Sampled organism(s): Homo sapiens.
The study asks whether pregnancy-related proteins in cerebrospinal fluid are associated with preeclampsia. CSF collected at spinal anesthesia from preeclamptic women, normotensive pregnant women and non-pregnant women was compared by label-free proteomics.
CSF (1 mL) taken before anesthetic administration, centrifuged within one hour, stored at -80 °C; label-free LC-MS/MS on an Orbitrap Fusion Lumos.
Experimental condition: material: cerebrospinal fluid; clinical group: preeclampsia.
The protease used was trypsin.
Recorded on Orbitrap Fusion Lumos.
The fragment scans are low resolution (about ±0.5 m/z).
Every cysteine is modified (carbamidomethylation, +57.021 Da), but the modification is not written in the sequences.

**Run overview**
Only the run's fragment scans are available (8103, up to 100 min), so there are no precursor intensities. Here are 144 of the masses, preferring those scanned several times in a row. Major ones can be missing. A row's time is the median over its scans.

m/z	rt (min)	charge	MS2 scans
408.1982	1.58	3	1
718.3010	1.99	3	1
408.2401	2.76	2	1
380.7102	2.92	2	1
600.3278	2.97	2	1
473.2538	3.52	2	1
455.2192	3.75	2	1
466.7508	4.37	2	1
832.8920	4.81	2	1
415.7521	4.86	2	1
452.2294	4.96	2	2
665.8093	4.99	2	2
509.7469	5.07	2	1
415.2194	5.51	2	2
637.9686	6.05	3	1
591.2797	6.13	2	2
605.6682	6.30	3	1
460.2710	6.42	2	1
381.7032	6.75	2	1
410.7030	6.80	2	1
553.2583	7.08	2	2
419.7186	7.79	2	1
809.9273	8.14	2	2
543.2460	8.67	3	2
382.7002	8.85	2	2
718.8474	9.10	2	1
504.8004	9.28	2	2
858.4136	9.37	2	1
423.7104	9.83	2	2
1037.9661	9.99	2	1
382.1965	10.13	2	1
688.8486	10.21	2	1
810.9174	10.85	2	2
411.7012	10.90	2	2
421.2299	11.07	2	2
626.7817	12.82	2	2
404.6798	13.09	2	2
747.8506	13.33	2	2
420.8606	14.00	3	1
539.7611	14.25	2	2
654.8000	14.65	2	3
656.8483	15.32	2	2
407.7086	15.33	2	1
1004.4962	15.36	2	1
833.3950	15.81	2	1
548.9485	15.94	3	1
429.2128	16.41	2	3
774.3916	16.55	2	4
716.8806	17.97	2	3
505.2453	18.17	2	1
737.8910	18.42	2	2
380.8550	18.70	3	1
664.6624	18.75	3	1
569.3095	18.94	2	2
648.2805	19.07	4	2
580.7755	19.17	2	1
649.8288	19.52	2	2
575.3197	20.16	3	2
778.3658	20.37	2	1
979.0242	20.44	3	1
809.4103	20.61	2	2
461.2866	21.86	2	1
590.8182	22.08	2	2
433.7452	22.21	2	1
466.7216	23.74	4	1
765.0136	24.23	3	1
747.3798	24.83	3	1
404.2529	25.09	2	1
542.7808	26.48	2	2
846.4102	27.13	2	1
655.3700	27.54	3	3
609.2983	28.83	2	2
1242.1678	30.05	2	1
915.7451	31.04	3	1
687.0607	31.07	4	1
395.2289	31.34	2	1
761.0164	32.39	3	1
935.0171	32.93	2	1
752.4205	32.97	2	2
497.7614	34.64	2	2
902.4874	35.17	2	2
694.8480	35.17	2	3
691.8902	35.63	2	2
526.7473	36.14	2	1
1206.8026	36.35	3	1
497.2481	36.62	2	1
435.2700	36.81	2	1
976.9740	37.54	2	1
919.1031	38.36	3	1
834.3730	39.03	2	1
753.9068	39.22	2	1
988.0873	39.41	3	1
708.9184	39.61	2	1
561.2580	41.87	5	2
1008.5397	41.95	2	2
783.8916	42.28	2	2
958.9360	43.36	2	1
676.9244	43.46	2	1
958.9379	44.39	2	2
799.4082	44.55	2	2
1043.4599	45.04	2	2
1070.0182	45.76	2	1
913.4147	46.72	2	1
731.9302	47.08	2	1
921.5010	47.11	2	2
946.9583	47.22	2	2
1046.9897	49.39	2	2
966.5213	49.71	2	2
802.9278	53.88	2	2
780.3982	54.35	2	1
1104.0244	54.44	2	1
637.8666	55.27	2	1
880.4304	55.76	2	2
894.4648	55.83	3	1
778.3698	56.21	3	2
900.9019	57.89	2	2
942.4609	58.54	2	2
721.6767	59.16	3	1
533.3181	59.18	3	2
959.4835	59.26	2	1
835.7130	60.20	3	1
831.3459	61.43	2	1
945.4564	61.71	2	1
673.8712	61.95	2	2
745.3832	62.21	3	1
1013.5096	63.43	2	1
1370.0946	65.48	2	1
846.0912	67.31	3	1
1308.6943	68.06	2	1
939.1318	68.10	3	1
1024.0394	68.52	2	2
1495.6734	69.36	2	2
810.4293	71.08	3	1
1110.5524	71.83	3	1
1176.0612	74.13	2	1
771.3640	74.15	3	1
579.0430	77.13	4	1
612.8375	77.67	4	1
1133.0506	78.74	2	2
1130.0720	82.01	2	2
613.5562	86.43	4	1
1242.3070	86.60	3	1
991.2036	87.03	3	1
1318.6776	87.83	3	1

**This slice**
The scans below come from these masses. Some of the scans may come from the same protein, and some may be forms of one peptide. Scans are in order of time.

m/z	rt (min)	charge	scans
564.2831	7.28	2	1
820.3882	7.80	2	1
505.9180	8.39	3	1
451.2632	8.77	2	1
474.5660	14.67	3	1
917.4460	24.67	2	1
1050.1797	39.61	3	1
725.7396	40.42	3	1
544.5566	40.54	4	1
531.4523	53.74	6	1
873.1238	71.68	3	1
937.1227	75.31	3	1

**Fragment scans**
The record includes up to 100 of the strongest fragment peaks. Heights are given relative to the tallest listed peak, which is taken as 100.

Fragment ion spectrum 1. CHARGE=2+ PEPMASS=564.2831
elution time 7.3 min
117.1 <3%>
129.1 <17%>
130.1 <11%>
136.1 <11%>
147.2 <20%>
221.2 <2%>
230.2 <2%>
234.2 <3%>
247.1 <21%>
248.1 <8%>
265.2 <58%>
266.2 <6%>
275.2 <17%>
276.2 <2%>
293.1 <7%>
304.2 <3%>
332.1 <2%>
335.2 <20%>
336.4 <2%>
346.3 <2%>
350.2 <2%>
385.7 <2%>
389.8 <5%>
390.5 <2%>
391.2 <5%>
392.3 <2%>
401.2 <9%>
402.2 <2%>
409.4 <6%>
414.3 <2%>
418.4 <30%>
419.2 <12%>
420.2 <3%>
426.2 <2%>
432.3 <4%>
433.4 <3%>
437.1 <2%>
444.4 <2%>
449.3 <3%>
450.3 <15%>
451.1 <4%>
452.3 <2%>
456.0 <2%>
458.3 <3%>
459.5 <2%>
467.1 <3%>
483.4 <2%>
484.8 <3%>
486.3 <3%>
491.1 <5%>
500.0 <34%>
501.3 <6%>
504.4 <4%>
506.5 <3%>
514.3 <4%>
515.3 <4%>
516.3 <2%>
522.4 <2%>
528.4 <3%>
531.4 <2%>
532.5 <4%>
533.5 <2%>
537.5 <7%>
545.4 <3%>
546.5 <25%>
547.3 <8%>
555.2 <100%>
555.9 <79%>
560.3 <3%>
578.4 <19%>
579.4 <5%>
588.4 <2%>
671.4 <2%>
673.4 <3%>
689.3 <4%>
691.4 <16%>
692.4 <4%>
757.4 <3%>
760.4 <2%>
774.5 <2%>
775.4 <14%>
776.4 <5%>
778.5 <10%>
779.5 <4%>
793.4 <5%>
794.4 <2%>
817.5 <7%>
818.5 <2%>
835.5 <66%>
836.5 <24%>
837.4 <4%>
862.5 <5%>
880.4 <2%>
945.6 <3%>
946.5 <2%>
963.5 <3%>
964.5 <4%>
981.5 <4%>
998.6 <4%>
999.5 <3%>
Candidates, best first:
#1 EYGSLKDSTK - high
Source protein: Secretogranin-3 (SCG3, Q8WXD2)
Peaks accounted for: {"129.1": "y1-H2O+", "136.1": "imm(Y)", "147.2": "y1+", "230.2": "y2-H2O+", "265.2": "a2+", "275.2": "b2-H2O+", "293.1": "b2+", "332.1": "b3-H2O+", "335.2": "y3+", "350.2": "b3+", "418.4": "y8++", "437.1": "b4+", "450.3": "y4+", "451.1": "y4+ M+1", "500.0": "y9++", "555.2": "p-H2O++", "560.3": "y5-H2O+", "578.4": "y5+", "579.4": "y5+ M+1", "673.4": "y6-H2O+", "691.4": "y6+", "692.4": "y6+ M+1", "760.4": "y7-H2O+", "775.4": "b7-H2O+", "778.5": "y7+", "779.5": "y7+ M+1", "793.4": "b7+", "794.4": "b7+ M+1", "817.5": "y8-H2O+", "835.5": "y8+", "836.5": "y8+ M+1", "862.5": "b8-H2O+", "880.4": "b8+", "963.5": "b9-H2O+", "964.5": "b9-NH3+", "998.6": "y9+"}

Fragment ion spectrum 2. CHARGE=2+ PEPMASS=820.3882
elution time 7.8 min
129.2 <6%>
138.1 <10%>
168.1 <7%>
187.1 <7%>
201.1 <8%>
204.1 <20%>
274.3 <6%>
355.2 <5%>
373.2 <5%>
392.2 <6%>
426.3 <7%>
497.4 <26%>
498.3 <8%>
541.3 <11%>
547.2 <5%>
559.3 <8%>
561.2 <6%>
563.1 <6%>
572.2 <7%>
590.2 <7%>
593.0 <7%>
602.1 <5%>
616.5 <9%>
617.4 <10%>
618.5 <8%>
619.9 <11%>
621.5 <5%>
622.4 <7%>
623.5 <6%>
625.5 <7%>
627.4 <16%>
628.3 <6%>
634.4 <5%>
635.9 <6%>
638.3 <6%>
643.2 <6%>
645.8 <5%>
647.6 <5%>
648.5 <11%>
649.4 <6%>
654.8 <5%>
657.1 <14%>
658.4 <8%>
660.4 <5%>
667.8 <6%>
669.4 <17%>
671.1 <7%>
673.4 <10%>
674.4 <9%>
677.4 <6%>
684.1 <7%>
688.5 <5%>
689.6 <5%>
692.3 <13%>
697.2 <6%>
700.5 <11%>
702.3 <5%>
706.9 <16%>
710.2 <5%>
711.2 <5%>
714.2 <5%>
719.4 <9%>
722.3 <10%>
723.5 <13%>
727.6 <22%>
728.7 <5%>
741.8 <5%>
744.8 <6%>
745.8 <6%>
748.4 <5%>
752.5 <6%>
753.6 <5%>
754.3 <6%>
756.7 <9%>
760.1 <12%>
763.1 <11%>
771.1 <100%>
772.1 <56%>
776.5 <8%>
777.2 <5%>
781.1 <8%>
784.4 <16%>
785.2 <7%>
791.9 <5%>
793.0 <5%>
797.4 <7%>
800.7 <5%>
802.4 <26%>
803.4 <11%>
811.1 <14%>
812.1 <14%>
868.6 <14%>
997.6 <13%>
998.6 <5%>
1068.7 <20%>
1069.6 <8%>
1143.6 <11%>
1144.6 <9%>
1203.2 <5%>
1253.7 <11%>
Candidates, best first:
#1 GEAEGQAEAKGDAPGPR - high
Source protein: Cell growth regulator with EF hand domain protein 1 (CGREF1, Q99674)
Peaks accounted for: {"187.1": "b2+", "497.4": "y5+", "498.3": "y5+ M+1", "625.5": "b7-H2O+", "627.4": "y13++", "669.4": "y7+", "727.6": "y15++", "754.3": "b8-H2O+", "868.6": "y9+", "997.6": "y10+", "998.6": "y10+ M+1", "1068.7": "y11+", "1069.6": "y11+ M+1", "1143.6": "b12+", "1144.6": "b12+ M+1", "1253.7": "y13+"}

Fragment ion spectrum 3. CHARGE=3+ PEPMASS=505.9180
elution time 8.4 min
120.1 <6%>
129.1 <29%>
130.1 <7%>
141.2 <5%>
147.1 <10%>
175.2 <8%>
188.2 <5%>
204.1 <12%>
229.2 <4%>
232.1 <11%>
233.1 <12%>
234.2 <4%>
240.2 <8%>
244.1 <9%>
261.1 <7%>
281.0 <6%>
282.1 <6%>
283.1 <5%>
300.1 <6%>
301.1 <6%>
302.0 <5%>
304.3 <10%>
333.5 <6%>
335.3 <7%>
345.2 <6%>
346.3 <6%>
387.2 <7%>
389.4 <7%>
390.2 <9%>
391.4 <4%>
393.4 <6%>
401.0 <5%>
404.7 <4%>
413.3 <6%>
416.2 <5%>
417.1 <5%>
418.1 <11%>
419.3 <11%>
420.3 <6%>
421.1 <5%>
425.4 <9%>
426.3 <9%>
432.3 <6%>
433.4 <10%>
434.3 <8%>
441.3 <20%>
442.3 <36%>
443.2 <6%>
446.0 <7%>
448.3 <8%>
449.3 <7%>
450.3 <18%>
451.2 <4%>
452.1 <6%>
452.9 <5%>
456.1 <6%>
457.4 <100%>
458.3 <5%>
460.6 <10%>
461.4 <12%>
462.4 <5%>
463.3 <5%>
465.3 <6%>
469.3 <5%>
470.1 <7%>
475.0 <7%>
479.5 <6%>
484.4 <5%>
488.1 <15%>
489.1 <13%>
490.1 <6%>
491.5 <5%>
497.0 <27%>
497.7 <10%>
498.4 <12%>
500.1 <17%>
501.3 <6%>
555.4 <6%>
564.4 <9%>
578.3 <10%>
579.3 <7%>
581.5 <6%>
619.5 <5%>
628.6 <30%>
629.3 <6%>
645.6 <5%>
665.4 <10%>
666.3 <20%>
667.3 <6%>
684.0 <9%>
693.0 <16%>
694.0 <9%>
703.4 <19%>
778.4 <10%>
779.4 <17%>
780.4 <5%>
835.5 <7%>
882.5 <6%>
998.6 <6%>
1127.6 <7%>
Relative to scan 1, this peptide measures about 388.18 Da heavier. Shared peaks include that scan's y1+, y3+, y4+, y5+, y7+, y8+ and y9+.
Candidates, best first:
#1 MEKEYGSLKDSTK - high
Source protein: Secretogranin-3 (SCG3, Q8WXD2)
Peaks accounted for: {"129.1": "y1-H2O+", "147.1": "y1+", "233.1": "a2+", "261.1": "b2+", "335.3": "y3+", "346.3": "y6++", "390.2": "y7++", "432.3": "y4-H2O+", "450.3": "y4+", "451.2": "y4+ M+1", "457.4": "b12+++", "564.4": "y10++", "578.3": "y5+", "628.6": "y11++", "684.0": "y12-H2O++", "693.0": "y12++", "778.4": "y7+", "835.5": "y8+", "998.6": "y9+", "1127.6": "y10+"}

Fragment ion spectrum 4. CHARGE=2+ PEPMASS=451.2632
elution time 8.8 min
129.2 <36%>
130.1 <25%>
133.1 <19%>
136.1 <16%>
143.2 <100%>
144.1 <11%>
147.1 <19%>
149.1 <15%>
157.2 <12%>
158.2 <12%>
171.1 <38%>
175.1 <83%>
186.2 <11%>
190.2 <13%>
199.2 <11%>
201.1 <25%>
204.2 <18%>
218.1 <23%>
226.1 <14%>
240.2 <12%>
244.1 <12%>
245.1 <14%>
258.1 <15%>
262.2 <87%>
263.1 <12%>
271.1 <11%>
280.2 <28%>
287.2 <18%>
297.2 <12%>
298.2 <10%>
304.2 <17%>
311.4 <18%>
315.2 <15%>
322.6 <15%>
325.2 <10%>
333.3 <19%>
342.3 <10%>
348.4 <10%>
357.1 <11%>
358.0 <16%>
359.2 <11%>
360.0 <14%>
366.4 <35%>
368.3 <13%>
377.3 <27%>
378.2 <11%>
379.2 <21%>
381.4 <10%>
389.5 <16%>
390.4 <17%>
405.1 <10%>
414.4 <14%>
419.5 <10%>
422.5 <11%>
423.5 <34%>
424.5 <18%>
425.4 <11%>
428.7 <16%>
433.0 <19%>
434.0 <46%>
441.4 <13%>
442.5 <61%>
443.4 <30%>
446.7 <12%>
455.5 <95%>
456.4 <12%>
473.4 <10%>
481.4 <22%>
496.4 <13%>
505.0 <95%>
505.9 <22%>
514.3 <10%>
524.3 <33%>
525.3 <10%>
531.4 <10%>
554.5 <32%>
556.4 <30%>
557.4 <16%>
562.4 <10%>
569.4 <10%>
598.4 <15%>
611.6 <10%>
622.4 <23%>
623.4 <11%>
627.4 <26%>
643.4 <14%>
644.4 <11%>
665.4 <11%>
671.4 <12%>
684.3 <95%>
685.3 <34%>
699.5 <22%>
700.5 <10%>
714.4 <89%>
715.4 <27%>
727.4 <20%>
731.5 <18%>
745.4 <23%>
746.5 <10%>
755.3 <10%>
Candidates, best first:
#1 GLSAIRER - fairly high
Source protein: Apolipoprotein E (APOE, P02649)
Peaks accounted for: {"143.2": "a2+", "171.1": "b2+", "175.1": "y1+", "240.2": "b3-H2O+", "258.1": "b3+", "304.2": "y2+", "366.4": "y6++", "442.5": "p-H2O++", "598.4": "b6+", "727.4": "b7+", "731.5": "y6+"}

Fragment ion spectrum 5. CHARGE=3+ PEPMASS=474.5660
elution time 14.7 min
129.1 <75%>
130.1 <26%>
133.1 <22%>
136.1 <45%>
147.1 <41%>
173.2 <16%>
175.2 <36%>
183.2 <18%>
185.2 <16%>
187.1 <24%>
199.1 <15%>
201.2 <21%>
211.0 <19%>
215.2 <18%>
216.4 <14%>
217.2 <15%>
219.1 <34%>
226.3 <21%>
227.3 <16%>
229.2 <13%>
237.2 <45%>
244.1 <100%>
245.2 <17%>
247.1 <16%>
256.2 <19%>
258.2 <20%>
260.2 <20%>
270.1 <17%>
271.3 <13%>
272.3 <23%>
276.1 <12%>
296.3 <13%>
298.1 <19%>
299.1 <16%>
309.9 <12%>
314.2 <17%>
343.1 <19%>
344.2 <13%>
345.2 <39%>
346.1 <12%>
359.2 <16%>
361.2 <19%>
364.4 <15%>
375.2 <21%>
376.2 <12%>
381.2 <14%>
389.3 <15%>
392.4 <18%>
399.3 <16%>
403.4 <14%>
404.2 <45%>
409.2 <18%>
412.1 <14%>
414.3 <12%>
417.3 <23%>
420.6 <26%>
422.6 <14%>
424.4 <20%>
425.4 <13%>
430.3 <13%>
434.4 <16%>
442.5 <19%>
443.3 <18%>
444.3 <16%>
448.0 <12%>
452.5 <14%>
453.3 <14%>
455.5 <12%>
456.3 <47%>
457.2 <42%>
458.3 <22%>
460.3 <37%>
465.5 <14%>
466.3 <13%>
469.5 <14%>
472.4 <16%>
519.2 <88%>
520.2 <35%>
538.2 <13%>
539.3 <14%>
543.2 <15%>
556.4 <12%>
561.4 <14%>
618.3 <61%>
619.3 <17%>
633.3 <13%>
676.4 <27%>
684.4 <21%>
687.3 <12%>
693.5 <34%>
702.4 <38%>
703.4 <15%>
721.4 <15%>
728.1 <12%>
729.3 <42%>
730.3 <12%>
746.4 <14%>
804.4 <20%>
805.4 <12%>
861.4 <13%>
Candidates, best first:
#1 KMTVTDQVNCPK with an M+1 precursor - fairly high
Source protein: Apolipoprotein D (APOD, P05090)
Peaks accounted for: {"129.1": "y1-H2O+", "147.1": "y1+", "244.1": "y2+", "260.2": "b2+", "343.1": "b3-H2O+", "361.2": "b3+", "404.2": "y3+", "452.5": "b8++", "460.3": "b4+", "543.2": "b5-H2O+", "561.4": "b5+", "676.4": "b6+", "804.4": "b7+", "805.4": "b7+ M+1"}

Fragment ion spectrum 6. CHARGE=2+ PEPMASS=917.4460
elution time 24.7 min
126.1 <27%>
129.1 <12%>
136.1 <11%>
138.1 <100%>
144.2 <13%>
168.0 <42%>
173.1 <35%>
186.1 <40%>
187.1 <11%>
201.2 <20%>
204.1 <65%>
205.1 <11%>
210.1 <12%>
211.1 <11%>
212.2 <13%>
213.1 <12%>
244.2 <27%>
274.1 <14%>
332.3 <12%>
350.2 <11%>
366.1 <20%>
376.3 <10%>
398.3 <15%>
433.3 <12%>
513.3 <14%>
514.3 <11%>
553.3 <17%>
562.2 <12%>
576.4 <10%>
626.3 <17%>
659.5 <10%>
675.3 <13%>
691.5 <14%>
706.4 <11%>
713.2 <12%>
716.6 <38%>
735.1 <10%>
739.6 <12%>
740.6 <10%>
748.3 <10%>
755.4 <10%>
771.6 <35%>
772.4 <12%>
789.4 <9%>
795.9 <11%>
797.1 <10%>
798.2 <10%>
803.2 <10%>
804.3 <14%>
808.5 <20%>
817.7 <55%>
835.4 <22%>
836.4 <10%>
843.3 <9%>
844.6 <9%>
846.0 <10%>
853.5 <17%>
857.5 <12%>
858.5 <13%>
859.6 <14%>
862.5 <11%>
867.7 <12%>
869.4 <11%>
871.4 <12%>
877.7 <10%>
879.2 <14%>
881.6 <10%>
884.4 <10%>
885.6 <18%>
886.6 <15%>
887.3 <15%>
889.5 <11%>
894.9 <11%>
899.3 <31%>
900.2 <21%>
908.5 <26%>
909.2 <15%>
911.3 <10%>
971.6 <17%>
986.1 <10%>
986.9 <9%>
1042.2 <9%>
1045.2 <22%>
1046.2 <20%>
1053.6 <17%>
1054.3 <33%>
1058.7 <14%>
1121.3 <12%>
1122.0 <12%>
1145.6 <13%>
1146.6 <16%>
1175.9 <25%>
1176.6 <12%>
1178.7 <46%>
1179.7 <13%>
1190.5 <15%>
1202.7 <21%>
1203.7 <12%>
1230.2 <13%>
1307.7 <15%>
Candidates, best first:
#1 TVSDGGDGSSSEEIRIPK - high
Source protein: Contactin-6 (CNTN6, Q9UQ52)
Peaks accounted for: {"129.1": "y1-H2O+", "173.1": "a2+", "201.2": "b2+", "244.2": "y2+", "513.3": "y4+", "626.3": "y5+", "659.5": "y12++", "716.6": "y14++", "755.4": "y6+", "817.7": "y16++", "884.4": "y7+", "908.5": "p-H2O++", "971.6": "y8+", "1058.7": "y9+", "1145.6": "y10+", "1190.5": "b13-H2O+", "1202.7": "y11+", "1203.7": "y11+ M+1"}

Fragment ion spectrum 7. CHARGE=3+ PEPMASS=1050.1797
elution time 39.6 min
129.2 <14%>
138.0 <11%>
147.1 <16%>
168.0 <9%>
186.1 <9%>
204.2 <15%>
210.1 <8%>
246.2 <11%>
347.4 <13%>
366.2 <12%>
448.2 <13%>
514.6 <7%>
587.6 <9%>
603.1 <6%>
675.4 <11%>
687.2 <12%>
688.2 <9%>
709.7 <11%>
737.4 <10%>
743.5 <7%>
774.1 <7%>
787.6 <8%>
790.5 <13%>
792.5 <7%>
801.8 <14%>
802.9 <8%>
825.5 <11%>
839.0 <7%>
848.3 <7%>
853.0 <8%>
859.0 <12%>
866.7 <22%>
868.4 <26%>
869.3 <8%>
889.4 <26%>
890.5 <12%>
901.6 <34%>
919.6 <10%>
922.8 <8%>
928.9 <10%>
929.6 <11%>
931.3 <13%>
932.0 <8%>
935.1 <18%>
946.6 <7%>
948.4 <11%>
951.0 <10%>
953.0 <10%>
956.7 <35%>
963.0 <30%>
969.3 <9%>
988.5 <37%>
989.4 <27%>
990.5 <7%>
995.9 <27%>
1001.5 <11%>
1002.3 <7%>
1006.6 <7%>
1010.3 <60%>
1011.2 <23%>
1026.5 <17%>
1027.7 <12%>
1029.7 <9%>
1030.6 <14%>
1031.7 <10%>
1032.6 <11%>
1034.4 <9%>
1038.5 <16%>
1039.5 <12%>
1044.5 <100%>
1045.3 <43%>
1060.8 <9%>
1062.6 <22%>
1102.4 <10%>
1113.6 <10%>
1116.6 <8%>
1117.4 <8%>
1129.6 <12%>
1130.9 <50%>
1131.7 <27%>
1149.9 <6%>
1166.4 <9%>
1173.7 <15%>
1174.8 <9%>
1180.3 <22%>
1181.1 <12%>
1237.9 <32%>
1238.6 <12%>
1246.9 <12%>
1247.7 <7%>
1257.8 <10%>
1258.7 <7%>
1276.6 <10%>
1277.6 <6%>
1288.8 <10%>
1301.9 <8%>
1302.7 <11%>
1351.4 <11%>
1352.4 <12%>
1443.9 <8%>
Candidates, best first:
#1 GKWERPFEVKDTEEEDFHVDQVTTVK - high
Source protein: Alpha-1-antitrypsin (SERPINA1, P01009)
Peaks accounted for: {"147.1": "y1+", "168.0": "b2-H2O+", "186.1": "b2+", "246.2": "y2+", "347.4": "y3+", "448.2": "y4+", "675.4": "y6+", "737.4": "b12++ or b6-NH3+", "774.1": "y13++", "790.5": "y7+", "801.8": "b13++", "866.7": "b14++", "889.4": "y8+", "890.5": "y8+ M+1", "901.6": "b7+", "931.3": "b15++", "946.6": "y16++", "988.5": "b16++", "1010.3": "y17++", "1026.5": "y9+", "1027.7": "y9+ M+1", "1030.6": "b8+", "1031.7": "b8+ M+1", "1044.5": "p-H2O+++", "1129.6": "b9+", "1130.9": "b18++", "1173.7": "y10+", "1174.8": "y10+ M+1", "1180.3": "b19++", "1237.9": "b20++", "1246.9": "y21++", "1288.8": "y11+", "1301.9": "b21++", "1351.4": "b22++"}

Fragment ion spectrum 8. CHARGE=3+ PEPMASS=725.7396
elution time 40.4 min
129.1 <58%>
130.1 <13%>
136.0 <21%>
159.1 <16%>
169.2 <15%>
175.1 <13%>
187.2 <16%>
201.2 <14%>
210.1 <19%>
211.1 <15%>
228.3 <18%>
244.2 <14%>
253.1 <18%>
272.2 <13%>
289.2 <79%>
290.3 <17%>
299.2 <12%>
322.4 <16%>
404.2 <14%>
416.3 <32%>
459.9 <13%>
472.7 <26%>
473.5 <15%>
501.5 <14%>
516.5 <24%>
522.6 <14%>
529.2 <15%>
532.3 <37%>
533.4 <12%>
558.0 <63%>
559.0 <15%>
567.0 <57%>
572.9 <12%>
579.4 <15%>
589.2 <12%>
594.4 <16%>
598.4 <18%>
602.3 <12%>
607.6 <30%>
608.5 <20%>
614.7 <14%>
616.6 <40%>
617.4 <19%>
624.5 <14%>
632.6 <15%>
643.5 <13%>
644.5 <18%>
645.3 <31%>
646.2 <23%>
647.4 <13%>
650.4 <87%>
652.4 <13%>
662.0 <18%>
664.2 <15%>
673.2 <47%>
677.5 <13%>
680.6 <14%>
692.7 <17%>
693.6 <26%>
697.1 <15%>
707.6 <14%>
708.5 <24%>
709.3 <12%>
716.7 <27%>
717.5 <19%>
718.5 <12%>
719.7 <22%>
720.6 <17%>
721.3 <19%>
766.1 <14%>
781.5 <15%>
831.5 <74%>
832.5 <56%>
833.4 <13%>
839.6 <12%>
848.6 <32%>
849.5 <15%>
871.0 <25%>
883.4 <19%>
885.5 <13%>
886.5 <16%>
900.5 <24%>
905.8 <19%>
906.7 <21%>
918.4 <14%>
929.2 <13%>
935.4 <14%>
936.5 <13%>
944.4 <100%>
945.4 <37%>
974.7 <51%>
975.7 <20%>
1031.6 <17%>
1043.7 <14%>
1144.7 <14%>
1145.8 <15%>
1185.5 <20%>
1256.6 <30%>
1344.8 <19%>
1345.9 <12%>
Candidates, best first:
#1 VKHDHTLSLTVLWLKDNR - high
Source protein: Neuronal cell adhesion molecule (NRCAM, Q92823)
Peaks accounted for: {"159.1": "imm(W)", "175.1": "y1+", "228.3": "b2+", "272.2": "y2-NH3+", "289.2": "y2+", "404.2": "y3+", "416.3": "b7++ or y6++", "459.9": "b8++", "516.5": "b9++", "532.3": "y4+", "533.4": "y4+ M+1", "558.0": "b10-H2O++", "567.0": "b10++", "572.9": "y9++", "616.6": "b11++", "645.3": "y5+", "650.4": "y16+++", "673.2": "y11++ or b12++", "766.1": "b13++", "831.5": "y6+ or b7+", "848.6": "y14++", "886.5": "b15++", "900.5": "b8-H2O+", "918.4": "b8+", "944.4": "y7+ or b16++", "974.7": "y16++", "1031.6": "b9+", "1043.7": "y8+", "1144.7": "y9+", "1344.8": "y11+ or b12+"}

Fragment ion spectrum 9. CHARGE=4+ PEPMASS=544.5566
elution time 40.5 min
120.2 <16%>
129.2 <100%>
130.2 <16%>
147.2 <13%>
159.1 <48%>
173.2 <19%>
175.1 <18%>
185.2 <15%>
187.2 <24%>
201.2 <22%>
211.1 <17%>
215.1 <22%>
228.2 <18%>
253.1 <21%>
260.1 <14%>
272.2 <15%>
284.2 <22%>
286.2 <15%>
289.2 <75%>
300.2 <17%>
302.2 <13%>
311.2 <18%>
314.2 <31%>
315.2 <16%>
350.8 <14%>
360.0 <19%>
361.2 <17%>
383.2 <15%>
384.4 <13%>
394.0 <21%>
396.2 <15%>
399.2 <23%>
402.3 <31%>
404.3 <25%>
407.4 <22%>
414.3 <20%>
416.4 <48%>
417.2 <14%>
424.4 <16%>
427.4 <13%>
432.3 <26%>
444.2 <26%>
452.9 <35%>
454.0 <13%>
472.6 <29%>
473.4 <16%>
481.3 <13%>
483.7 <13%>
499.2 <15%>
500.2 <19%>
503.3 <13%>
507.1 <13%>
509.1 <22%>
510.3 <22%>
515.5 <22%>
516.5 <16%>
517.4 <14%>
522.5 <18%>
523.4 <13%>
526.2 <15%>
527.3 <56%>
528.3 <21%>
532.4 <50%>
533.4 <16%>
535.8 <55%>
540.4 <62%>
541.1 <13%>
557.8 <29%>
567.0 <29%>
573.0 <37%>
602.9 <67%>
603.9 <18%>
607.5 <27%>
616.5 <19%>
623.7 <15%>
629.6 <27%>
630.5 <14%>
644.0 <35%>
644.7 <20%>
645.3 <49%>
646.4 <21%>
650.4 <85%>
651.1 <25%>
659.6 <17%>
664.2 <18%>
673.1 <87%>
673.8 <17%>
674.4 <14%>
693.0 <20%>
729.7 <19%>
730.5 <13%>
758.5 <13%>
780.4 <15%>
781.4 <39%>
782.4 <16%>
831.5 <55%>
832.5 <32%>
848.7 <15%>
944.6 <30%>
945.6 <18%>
Same neutral mass as scan 8, in a different charge state and at about the same time. Recurring here: scan 8's y1+, y2+, y3+, y4+, y5+, y9++, y14++ and y16+++.
Candidates, best first:
#1 VKHDHTLSLTVLWLKDNR - high
Source protein: Neuronal cell adhesion molecule (NRCAM, Q92823)
Peaks accounted for: {"159.1": "imm(W)", "175.1": "y1+", "228.2": "b2+", "272.2": "y2-NH3+", "289.2": "y2+", "404.3": "y3+", "416.4": "b7++ or y6++", "532.4": "y4+", "533.4": "y4+ M+1", "540.4": "p-H2O++++", "567.0": "b10++", "573.0": "y9++", "616.5": "b11++", "629.6": "y10++", "645.3": "y5+", "646.4": "y5+ M+1", "650.4": "y16+++", "673.1": "y11++ or b12++", "729.7": "y12++", "831.5": "y6+ or b7+", "848.7": "y14++", "944.6": "y7+", "945.6": "y7+ M+1"}

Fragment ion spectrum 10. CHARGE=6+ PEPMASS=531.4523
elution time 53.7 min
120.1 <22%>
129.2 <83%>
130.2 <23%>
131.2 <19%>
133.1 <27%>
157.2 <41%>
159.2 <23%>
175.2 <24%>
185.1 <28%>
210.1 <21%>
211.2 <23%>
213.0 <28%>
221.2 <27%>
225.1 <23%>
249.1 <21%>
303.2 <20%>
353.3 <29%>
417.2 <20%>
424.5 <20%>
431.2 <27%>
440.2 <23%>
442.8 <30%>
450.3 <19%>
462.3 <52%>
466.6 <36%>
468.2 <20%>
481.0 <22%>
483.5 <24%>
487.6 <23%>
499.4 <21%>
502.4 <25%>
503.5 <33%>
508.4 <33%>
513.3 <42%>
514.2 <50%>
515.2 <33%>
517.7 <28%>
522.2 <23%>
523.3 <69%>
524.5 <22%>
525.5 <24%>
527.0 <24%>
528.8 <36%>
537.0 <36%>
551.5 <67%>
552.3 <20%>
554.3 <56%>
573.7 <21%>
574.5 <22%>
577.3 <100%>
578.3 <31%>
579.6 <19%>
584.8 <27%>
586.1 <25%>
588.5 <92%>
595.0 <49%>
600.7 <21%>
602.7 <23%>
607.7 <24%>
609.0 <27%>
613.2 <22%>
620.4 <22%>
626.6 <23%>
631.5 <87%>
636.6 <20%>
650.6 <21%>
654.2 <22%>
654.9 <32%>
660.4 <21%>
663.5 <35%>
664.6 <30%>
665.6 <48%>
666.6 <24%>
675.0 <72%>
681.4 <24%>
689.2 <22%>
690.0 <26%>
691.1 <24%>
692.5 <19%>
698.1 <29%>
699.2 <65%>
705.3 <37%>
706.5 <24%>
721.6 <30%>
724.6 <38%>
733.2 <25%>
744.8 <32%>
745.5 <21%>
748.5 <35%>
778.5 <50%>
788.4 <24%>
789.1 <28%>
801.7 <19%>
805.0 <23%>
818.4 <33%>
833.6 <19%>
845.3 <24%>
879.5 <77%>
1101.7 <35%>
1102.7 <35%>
Candidates, best first:
#1 SCGLHQLLRGPEVQLVAHSPWLKDSLSR - high
Source protein: Complement C4-B (C4B, P0C0L5) (or a close relative)
Peaks accounted for: {"157.2": "y1-H2O+", "159.2": "imm(W)", "175.2": "y1+", "353.3": "y6++", "462.3": "y4+", "528.8": "p-H2O^6", "551.5": "y9++", "577.3": "y5+", "578.3": "y5+ M+1", "595.0": "y10++", "663.5": "y11++", "675.0": "b12++", "705.3": "y6+", "724.6": "b13++", "748.5": "y13++", "788.4": "b14++", "805.0": "y14++", "818.4": "y7+", "845.3": "b15++", "1101.7": "y9+"}

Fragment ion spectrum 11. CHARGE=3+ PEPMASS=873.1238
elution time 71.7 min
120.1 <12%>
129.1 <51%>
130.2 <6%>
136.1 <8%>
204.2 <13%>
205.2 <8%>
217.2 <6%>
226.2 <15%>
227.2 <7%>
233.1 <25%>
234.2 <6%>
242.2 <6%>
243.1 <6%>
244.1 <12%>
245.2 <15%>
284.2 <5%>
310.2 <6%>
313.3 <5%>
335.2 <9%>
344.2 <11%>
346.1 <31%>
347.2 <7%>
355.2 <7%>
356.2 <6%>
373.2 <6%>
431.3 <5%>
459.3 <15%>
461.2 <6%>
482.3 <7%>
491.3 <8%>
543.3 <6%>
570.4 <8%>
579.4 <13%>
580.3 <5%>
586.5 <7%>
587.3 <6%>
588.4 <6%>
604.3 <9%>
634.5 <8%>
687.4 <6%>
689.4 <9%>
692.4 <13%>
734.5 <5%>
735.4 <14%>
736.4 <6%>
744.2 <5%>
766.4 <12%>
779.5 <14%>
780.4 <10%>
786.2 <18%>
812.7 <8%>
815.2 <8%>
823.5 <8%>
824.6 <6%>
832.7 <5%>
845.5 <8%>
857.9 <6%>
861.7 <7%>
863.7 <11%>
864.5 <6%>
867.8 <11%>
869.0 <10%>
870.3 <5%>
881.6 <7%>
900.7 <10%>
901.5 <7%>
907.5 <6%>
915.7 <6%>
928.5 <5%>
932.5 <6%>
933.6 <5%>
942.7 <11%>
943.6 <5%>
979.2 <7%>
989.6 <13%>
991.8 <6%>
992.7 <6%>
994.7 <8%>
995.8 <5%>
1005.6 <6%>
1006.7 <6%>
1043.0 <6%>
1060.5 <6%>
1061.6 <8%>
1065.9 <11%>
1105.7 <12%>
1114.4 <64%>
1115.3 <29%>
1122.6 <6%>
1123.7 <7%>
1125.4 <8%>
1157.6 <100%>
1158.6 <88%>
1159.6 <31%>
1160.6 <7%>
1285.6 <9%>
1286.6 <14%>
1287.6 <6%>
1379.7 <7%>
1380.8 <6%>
Candidates, best first:
#1 FN[Deamidated]KPFVFLMIEQNTKSPLFMGK - very low
Source protein: Alpha-1-antitrypsin (SERPINA1, P01009), if the peptide is right
Peaks accounted for: {"120.1": "imm(F)", "129.1": "y1-H2O+", "204.2": "y2+", "335.2": "y3+", "482.3": "y4+", "692.4": "y6+", "734.5": "b6+", "779.5": "y7+", "786.2": "y20+++", "812.7": "y14++", "881.6": "b7+", "907.5": "y8+", "942.7": "y16++", "994.7": "b8+", "995.8": "b8+ M+1", "1065.9": "y18++", "1114.4": "y19++", "1122.6": "y10+", "1379.7": "y12+", "1380.8": "y12+ M+1"}

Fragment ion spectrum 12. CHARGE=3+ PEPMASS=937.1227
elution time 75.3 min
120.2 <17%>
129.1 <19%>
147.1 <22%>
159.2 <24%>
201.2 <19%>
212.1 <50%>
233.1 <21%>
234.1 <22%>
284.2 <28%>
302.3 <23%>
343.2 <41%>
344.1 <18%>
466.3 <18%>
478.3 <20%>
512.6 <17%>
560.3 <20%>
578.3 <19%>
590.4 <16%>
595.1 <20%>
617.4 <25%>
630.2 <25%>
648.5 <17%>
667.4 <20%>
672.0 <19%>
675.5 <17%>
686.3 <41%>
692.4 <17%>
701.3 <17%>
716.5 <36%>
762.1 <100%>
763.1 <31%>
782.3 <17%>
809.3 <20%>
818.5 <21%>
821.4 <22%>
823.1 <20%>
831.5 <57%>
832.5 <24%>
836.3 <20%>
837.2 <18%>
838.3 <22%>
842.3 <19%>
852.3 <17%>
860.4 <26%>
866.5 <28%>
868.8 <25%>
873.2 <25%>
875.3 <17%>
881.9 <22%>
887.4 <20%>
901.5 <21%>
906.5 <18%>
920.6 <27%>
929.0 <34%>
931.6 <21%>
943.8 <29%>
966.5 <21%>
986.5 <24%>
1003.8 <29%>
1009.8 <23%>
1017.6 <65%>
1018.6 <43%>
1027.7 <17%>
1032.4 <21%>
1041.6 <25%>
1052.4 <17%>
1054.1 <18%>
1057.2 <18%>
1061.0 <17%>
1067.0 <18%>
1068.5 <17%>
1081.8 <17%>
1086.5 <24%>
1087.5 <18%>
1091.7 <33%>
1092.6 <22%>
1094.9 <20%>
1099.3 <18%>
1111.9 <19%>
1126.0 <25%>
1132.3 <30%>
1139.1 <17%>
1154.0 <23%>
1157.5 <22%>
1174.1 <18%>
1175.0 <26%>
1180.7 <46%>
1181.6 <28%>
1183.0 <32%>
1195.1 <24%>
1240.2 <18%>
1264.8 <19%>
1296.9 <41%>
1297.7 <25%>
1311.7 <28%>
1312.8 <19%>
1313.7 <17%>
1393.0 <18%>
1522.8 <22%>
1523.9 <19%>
Candidates, best first:
#1 SITLSCSVAGDPVPNMYWDVGNLVSK - high
Source protein: BDNF/NT-3 growth factors receptor (NTRK2, Q16620)
Peaks accounted for: {"129.1": "y1-H2O+", "147.1": "y1+", "159.2": "imm(W)", "201.2": "b2+", "234.1": "y2+", "284.2": "b3-H2O+", "302.3": "b3+", "560.3": "y5+", "617.4": "y6+", "716.5": "y7+", "762.1": "y13++", "831.5": "y8+", "832.5": "y8+ M+1", "901.5": "b9-H2O+", "1017.6": "y9+", "1018.6": "y9+ M+1", "1091.7": "b11+", "1092.6": "b11+ M+1", "1180.7": "y10+", "1181.6": "y10+ M+1", "1183.0": "b22++", "1311.7": "y11+", "1312.8": "y11+ M+1", "1522.8": "y13+", "1523.9": "y13+ M+1"}

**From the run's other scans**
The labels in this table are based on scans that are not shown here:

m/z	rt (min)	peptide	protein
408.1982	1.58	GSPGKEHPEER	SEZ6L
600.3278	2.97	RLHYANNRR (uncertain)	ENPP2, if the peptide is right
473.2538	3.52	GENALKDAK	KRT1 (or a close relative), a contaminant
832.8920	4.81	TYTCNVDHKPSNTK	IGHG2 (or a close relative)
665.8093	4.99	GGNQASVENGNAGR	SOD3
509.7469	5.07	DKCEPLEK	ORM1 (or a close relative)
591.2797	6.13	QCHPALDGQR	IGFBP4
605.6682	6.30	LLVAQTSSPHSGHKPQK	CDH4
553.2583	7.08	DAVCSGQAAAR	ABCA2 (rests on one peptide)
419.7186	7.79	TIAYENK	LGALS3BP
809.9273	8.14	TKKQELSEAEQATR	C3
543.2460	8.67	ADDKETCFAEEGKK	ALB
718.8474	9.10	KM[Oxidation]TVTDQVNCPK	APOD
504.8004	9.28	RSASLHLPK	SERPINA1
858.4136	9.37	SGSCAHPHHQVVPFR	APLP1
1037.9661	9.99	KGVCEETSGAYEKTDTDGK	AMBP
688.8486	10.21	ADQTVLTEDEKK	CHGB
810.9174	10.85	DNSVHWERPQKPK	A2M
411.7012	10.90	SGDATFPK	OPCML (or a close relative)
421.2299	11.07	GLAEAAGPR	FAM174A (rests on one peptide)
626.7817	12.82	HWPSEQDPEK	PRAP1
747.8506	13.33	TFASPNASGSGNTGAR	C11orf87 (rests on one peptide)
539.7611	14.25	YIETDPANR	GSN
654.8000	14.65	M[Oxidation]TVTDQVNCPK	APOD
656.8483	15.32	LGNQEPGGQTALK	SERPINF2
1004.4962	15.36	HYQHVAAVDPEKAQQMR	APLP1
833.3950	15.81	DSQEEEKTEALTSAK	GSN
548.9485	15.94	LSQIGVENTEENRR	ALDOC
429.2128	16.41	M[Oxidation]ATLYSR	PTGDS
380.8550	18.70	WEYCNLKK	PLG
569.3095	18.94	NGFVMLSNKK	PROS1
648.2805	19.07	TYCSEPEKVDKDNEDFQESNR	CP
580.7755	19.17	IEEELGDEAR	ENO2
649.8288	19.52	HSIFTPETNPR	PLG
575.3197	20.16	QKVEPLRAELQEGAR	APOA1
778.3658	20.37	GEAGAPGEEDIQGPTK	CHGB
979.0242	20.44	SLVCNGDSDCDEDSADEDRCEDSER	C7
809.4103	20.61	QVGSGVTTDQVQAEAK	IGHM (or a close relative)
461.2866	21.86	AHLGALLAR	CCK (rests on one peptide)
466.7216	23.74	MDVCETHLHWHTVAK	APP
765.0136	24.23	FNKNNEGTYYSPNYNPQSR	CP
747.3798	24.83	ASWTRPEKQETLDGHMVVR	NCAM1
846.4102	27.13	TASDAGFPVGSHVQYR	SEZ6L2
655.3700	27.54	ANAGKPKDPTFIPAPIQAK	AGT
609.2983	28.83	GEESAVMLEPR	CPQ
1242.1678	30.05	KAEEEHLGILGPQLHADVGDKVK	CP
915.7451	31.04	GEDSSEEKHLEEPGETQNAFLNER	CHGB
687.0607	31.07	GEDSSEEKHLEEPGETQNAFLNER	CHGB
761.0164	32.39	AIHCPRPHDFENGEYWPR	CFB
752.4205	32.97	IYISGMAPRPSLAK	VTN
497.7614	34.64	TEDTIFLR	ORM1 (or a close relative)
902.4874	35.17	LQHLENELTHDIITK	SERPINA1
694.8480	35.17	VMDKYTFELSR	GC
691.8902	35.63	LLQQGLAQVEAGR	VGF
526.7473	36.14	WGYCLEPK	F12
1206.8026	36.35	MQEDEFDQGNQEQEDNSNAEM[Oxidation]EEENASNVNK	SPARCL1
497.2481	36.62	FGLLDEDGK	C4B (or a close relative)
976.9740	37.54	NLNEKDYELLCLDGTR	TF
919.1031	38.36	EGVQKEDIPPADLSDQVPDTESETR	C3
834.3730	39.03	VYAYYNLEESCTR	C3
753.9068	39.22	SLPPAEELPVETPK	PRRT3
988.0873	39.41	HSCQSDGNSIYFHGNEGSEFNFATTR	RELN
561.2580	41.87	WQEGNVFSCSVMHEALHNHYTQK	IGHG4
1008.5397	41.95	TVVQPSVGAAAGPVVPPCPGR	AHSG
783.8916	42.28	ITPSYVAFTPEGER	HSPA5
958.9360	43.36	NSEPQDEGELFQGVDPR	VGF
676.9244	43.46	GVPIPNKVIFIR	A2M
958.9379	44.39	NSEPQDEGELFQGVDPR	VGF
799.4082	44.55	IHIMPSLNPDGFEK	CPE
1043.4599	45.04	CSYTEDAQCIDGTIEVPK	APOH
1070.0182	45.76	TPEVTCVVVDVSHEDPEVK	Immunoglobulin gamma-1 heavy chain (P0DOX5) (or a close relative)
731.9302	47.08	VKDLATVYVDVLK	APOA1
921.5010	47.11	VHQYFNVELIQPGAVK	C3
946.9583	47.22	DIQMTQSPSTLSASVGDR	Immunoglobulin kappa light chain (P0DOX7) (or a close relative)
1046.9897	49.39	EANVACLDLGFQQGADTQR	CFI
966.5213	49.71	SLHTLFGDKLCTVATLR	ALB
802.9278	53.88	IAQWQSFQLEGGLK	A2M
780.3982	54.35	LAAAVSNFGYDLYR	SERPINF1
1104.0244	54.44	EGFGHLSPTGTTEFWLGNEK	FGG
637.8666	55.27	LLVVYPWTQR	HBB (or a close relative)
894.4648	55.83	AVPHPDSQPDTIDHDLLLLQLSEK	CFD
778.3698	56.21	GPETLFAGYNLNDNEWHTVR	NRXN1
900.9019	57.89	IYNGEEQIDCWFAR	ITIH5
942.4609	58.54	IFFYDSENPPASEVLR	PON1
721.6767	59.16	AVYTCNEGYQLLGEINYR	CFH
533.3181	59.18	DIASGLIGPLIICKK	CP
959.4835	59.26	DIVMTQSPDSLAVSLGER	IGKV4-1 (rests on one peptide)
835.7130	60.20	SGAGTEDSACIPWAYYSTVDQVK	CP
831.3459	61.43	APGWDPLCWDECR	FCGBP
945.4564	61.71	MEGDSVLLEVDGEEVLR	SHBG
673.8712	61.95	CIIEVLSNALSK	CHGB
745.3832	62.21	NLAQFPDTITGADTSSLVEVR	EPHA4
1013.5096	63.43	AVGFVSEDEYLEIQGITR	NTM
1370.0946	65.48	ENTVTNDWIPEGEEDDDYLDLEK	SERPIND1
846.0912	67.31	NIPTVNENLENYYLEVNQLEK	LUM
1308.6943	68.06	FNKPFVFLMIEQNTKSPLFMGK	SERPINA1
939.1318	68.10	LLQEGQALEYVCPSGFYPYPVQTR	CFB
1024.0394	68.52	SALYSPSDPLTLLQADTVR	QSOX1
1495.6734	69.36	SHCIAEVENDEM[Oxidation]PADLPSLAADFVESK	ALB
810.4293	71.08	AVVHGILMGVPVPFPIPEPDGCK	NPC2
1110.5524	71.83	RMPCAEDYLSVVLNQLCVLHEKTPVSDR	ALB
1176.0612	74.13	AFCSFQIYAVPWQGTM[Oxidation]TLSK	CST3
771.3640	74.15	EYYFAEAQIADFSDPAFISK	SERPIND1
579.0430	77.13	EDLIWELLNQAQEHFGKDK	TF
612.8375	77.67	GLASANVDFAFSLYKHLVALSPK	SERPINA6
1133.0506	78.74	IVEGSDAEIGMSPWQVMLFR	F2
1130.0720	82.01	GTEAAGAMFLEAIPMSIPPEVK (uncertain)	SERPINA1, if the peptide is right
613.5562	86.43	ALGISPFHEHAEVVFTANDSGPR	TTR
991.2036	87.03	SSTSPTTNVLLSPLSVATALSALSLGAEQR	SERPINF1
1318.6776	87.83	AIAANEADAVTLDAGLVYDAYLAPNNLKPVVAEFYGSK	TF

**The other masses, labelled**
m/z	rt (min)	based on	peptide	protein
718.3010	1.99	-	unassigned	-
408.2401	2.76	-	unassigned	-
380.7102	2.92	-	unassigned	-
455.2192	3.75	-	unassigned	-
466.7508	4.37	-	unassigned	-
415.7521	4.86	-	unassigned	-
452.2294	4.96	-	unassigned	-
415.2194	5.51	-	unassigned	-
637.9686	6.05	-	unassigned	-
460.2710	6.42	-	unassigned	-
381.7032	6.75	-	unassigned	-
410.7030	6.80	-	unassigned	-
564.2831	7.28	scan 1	EYGSLKDSTK	SCG3
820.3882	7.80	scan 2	GEAEGQAEAKGDAPGPR	CGREF1
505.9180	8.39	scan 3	MEKEYGSLKDSTK	SCG3
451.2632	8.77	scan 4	GLSAIRER	APOE
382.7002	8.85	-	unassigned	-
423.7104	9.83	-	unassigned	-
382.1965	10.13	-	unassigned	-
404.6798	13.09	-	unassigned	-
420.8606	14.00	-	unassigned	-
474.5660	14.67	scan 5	KMTVTDQVNCPK with an M+1 precursor	APOD
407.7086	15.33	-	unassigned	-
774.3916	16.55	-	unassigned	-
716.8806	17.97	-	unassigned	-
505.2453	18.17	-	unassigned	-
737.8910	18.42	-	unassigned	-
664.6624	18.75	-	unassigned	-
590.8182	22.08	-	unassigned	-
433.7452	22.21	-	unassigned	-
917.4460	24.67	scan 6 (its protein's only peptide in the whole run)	TVSDGGDGSSSEEIRIPK	CNTN6 (rests on one peptide)
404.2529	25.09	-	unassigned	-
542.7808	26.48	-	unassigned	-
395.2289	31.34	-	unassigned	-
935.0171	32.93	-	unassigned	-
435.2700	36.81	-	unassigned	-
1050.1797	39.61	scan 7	GKWERPFEVKDTEEEDFHVDQVTTVK	SERPINA1
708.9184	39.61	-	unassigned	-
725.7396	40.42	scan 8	VKHDHTLSLTVLWLKDNR	NRCAM
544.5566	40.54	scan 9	VKHDHTLSLTVLWLKDNR	NRCAM
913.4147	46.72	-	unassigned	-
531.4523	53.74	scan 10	SCGLHQLLRGPEVQLVAHSPWLKDSLSR	C4B (or a close relative)
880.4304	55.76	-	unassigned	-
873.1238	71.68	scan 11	FN[Deamidated]KPFVFLMIEQNTKSPLFMGK (only a guess)	SERPINA1, if the peptide is right
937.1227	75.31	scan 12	SITLSCSVAGDPVPNMYWDVGNLVSK	NTRK2
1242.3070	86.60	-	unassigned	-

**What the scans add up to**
- Scans 1 and 3: 2 peptides of Secretogranin-3 (SCG3, Q8WXD2). These scans cover residues 376-388 of its 468 residues.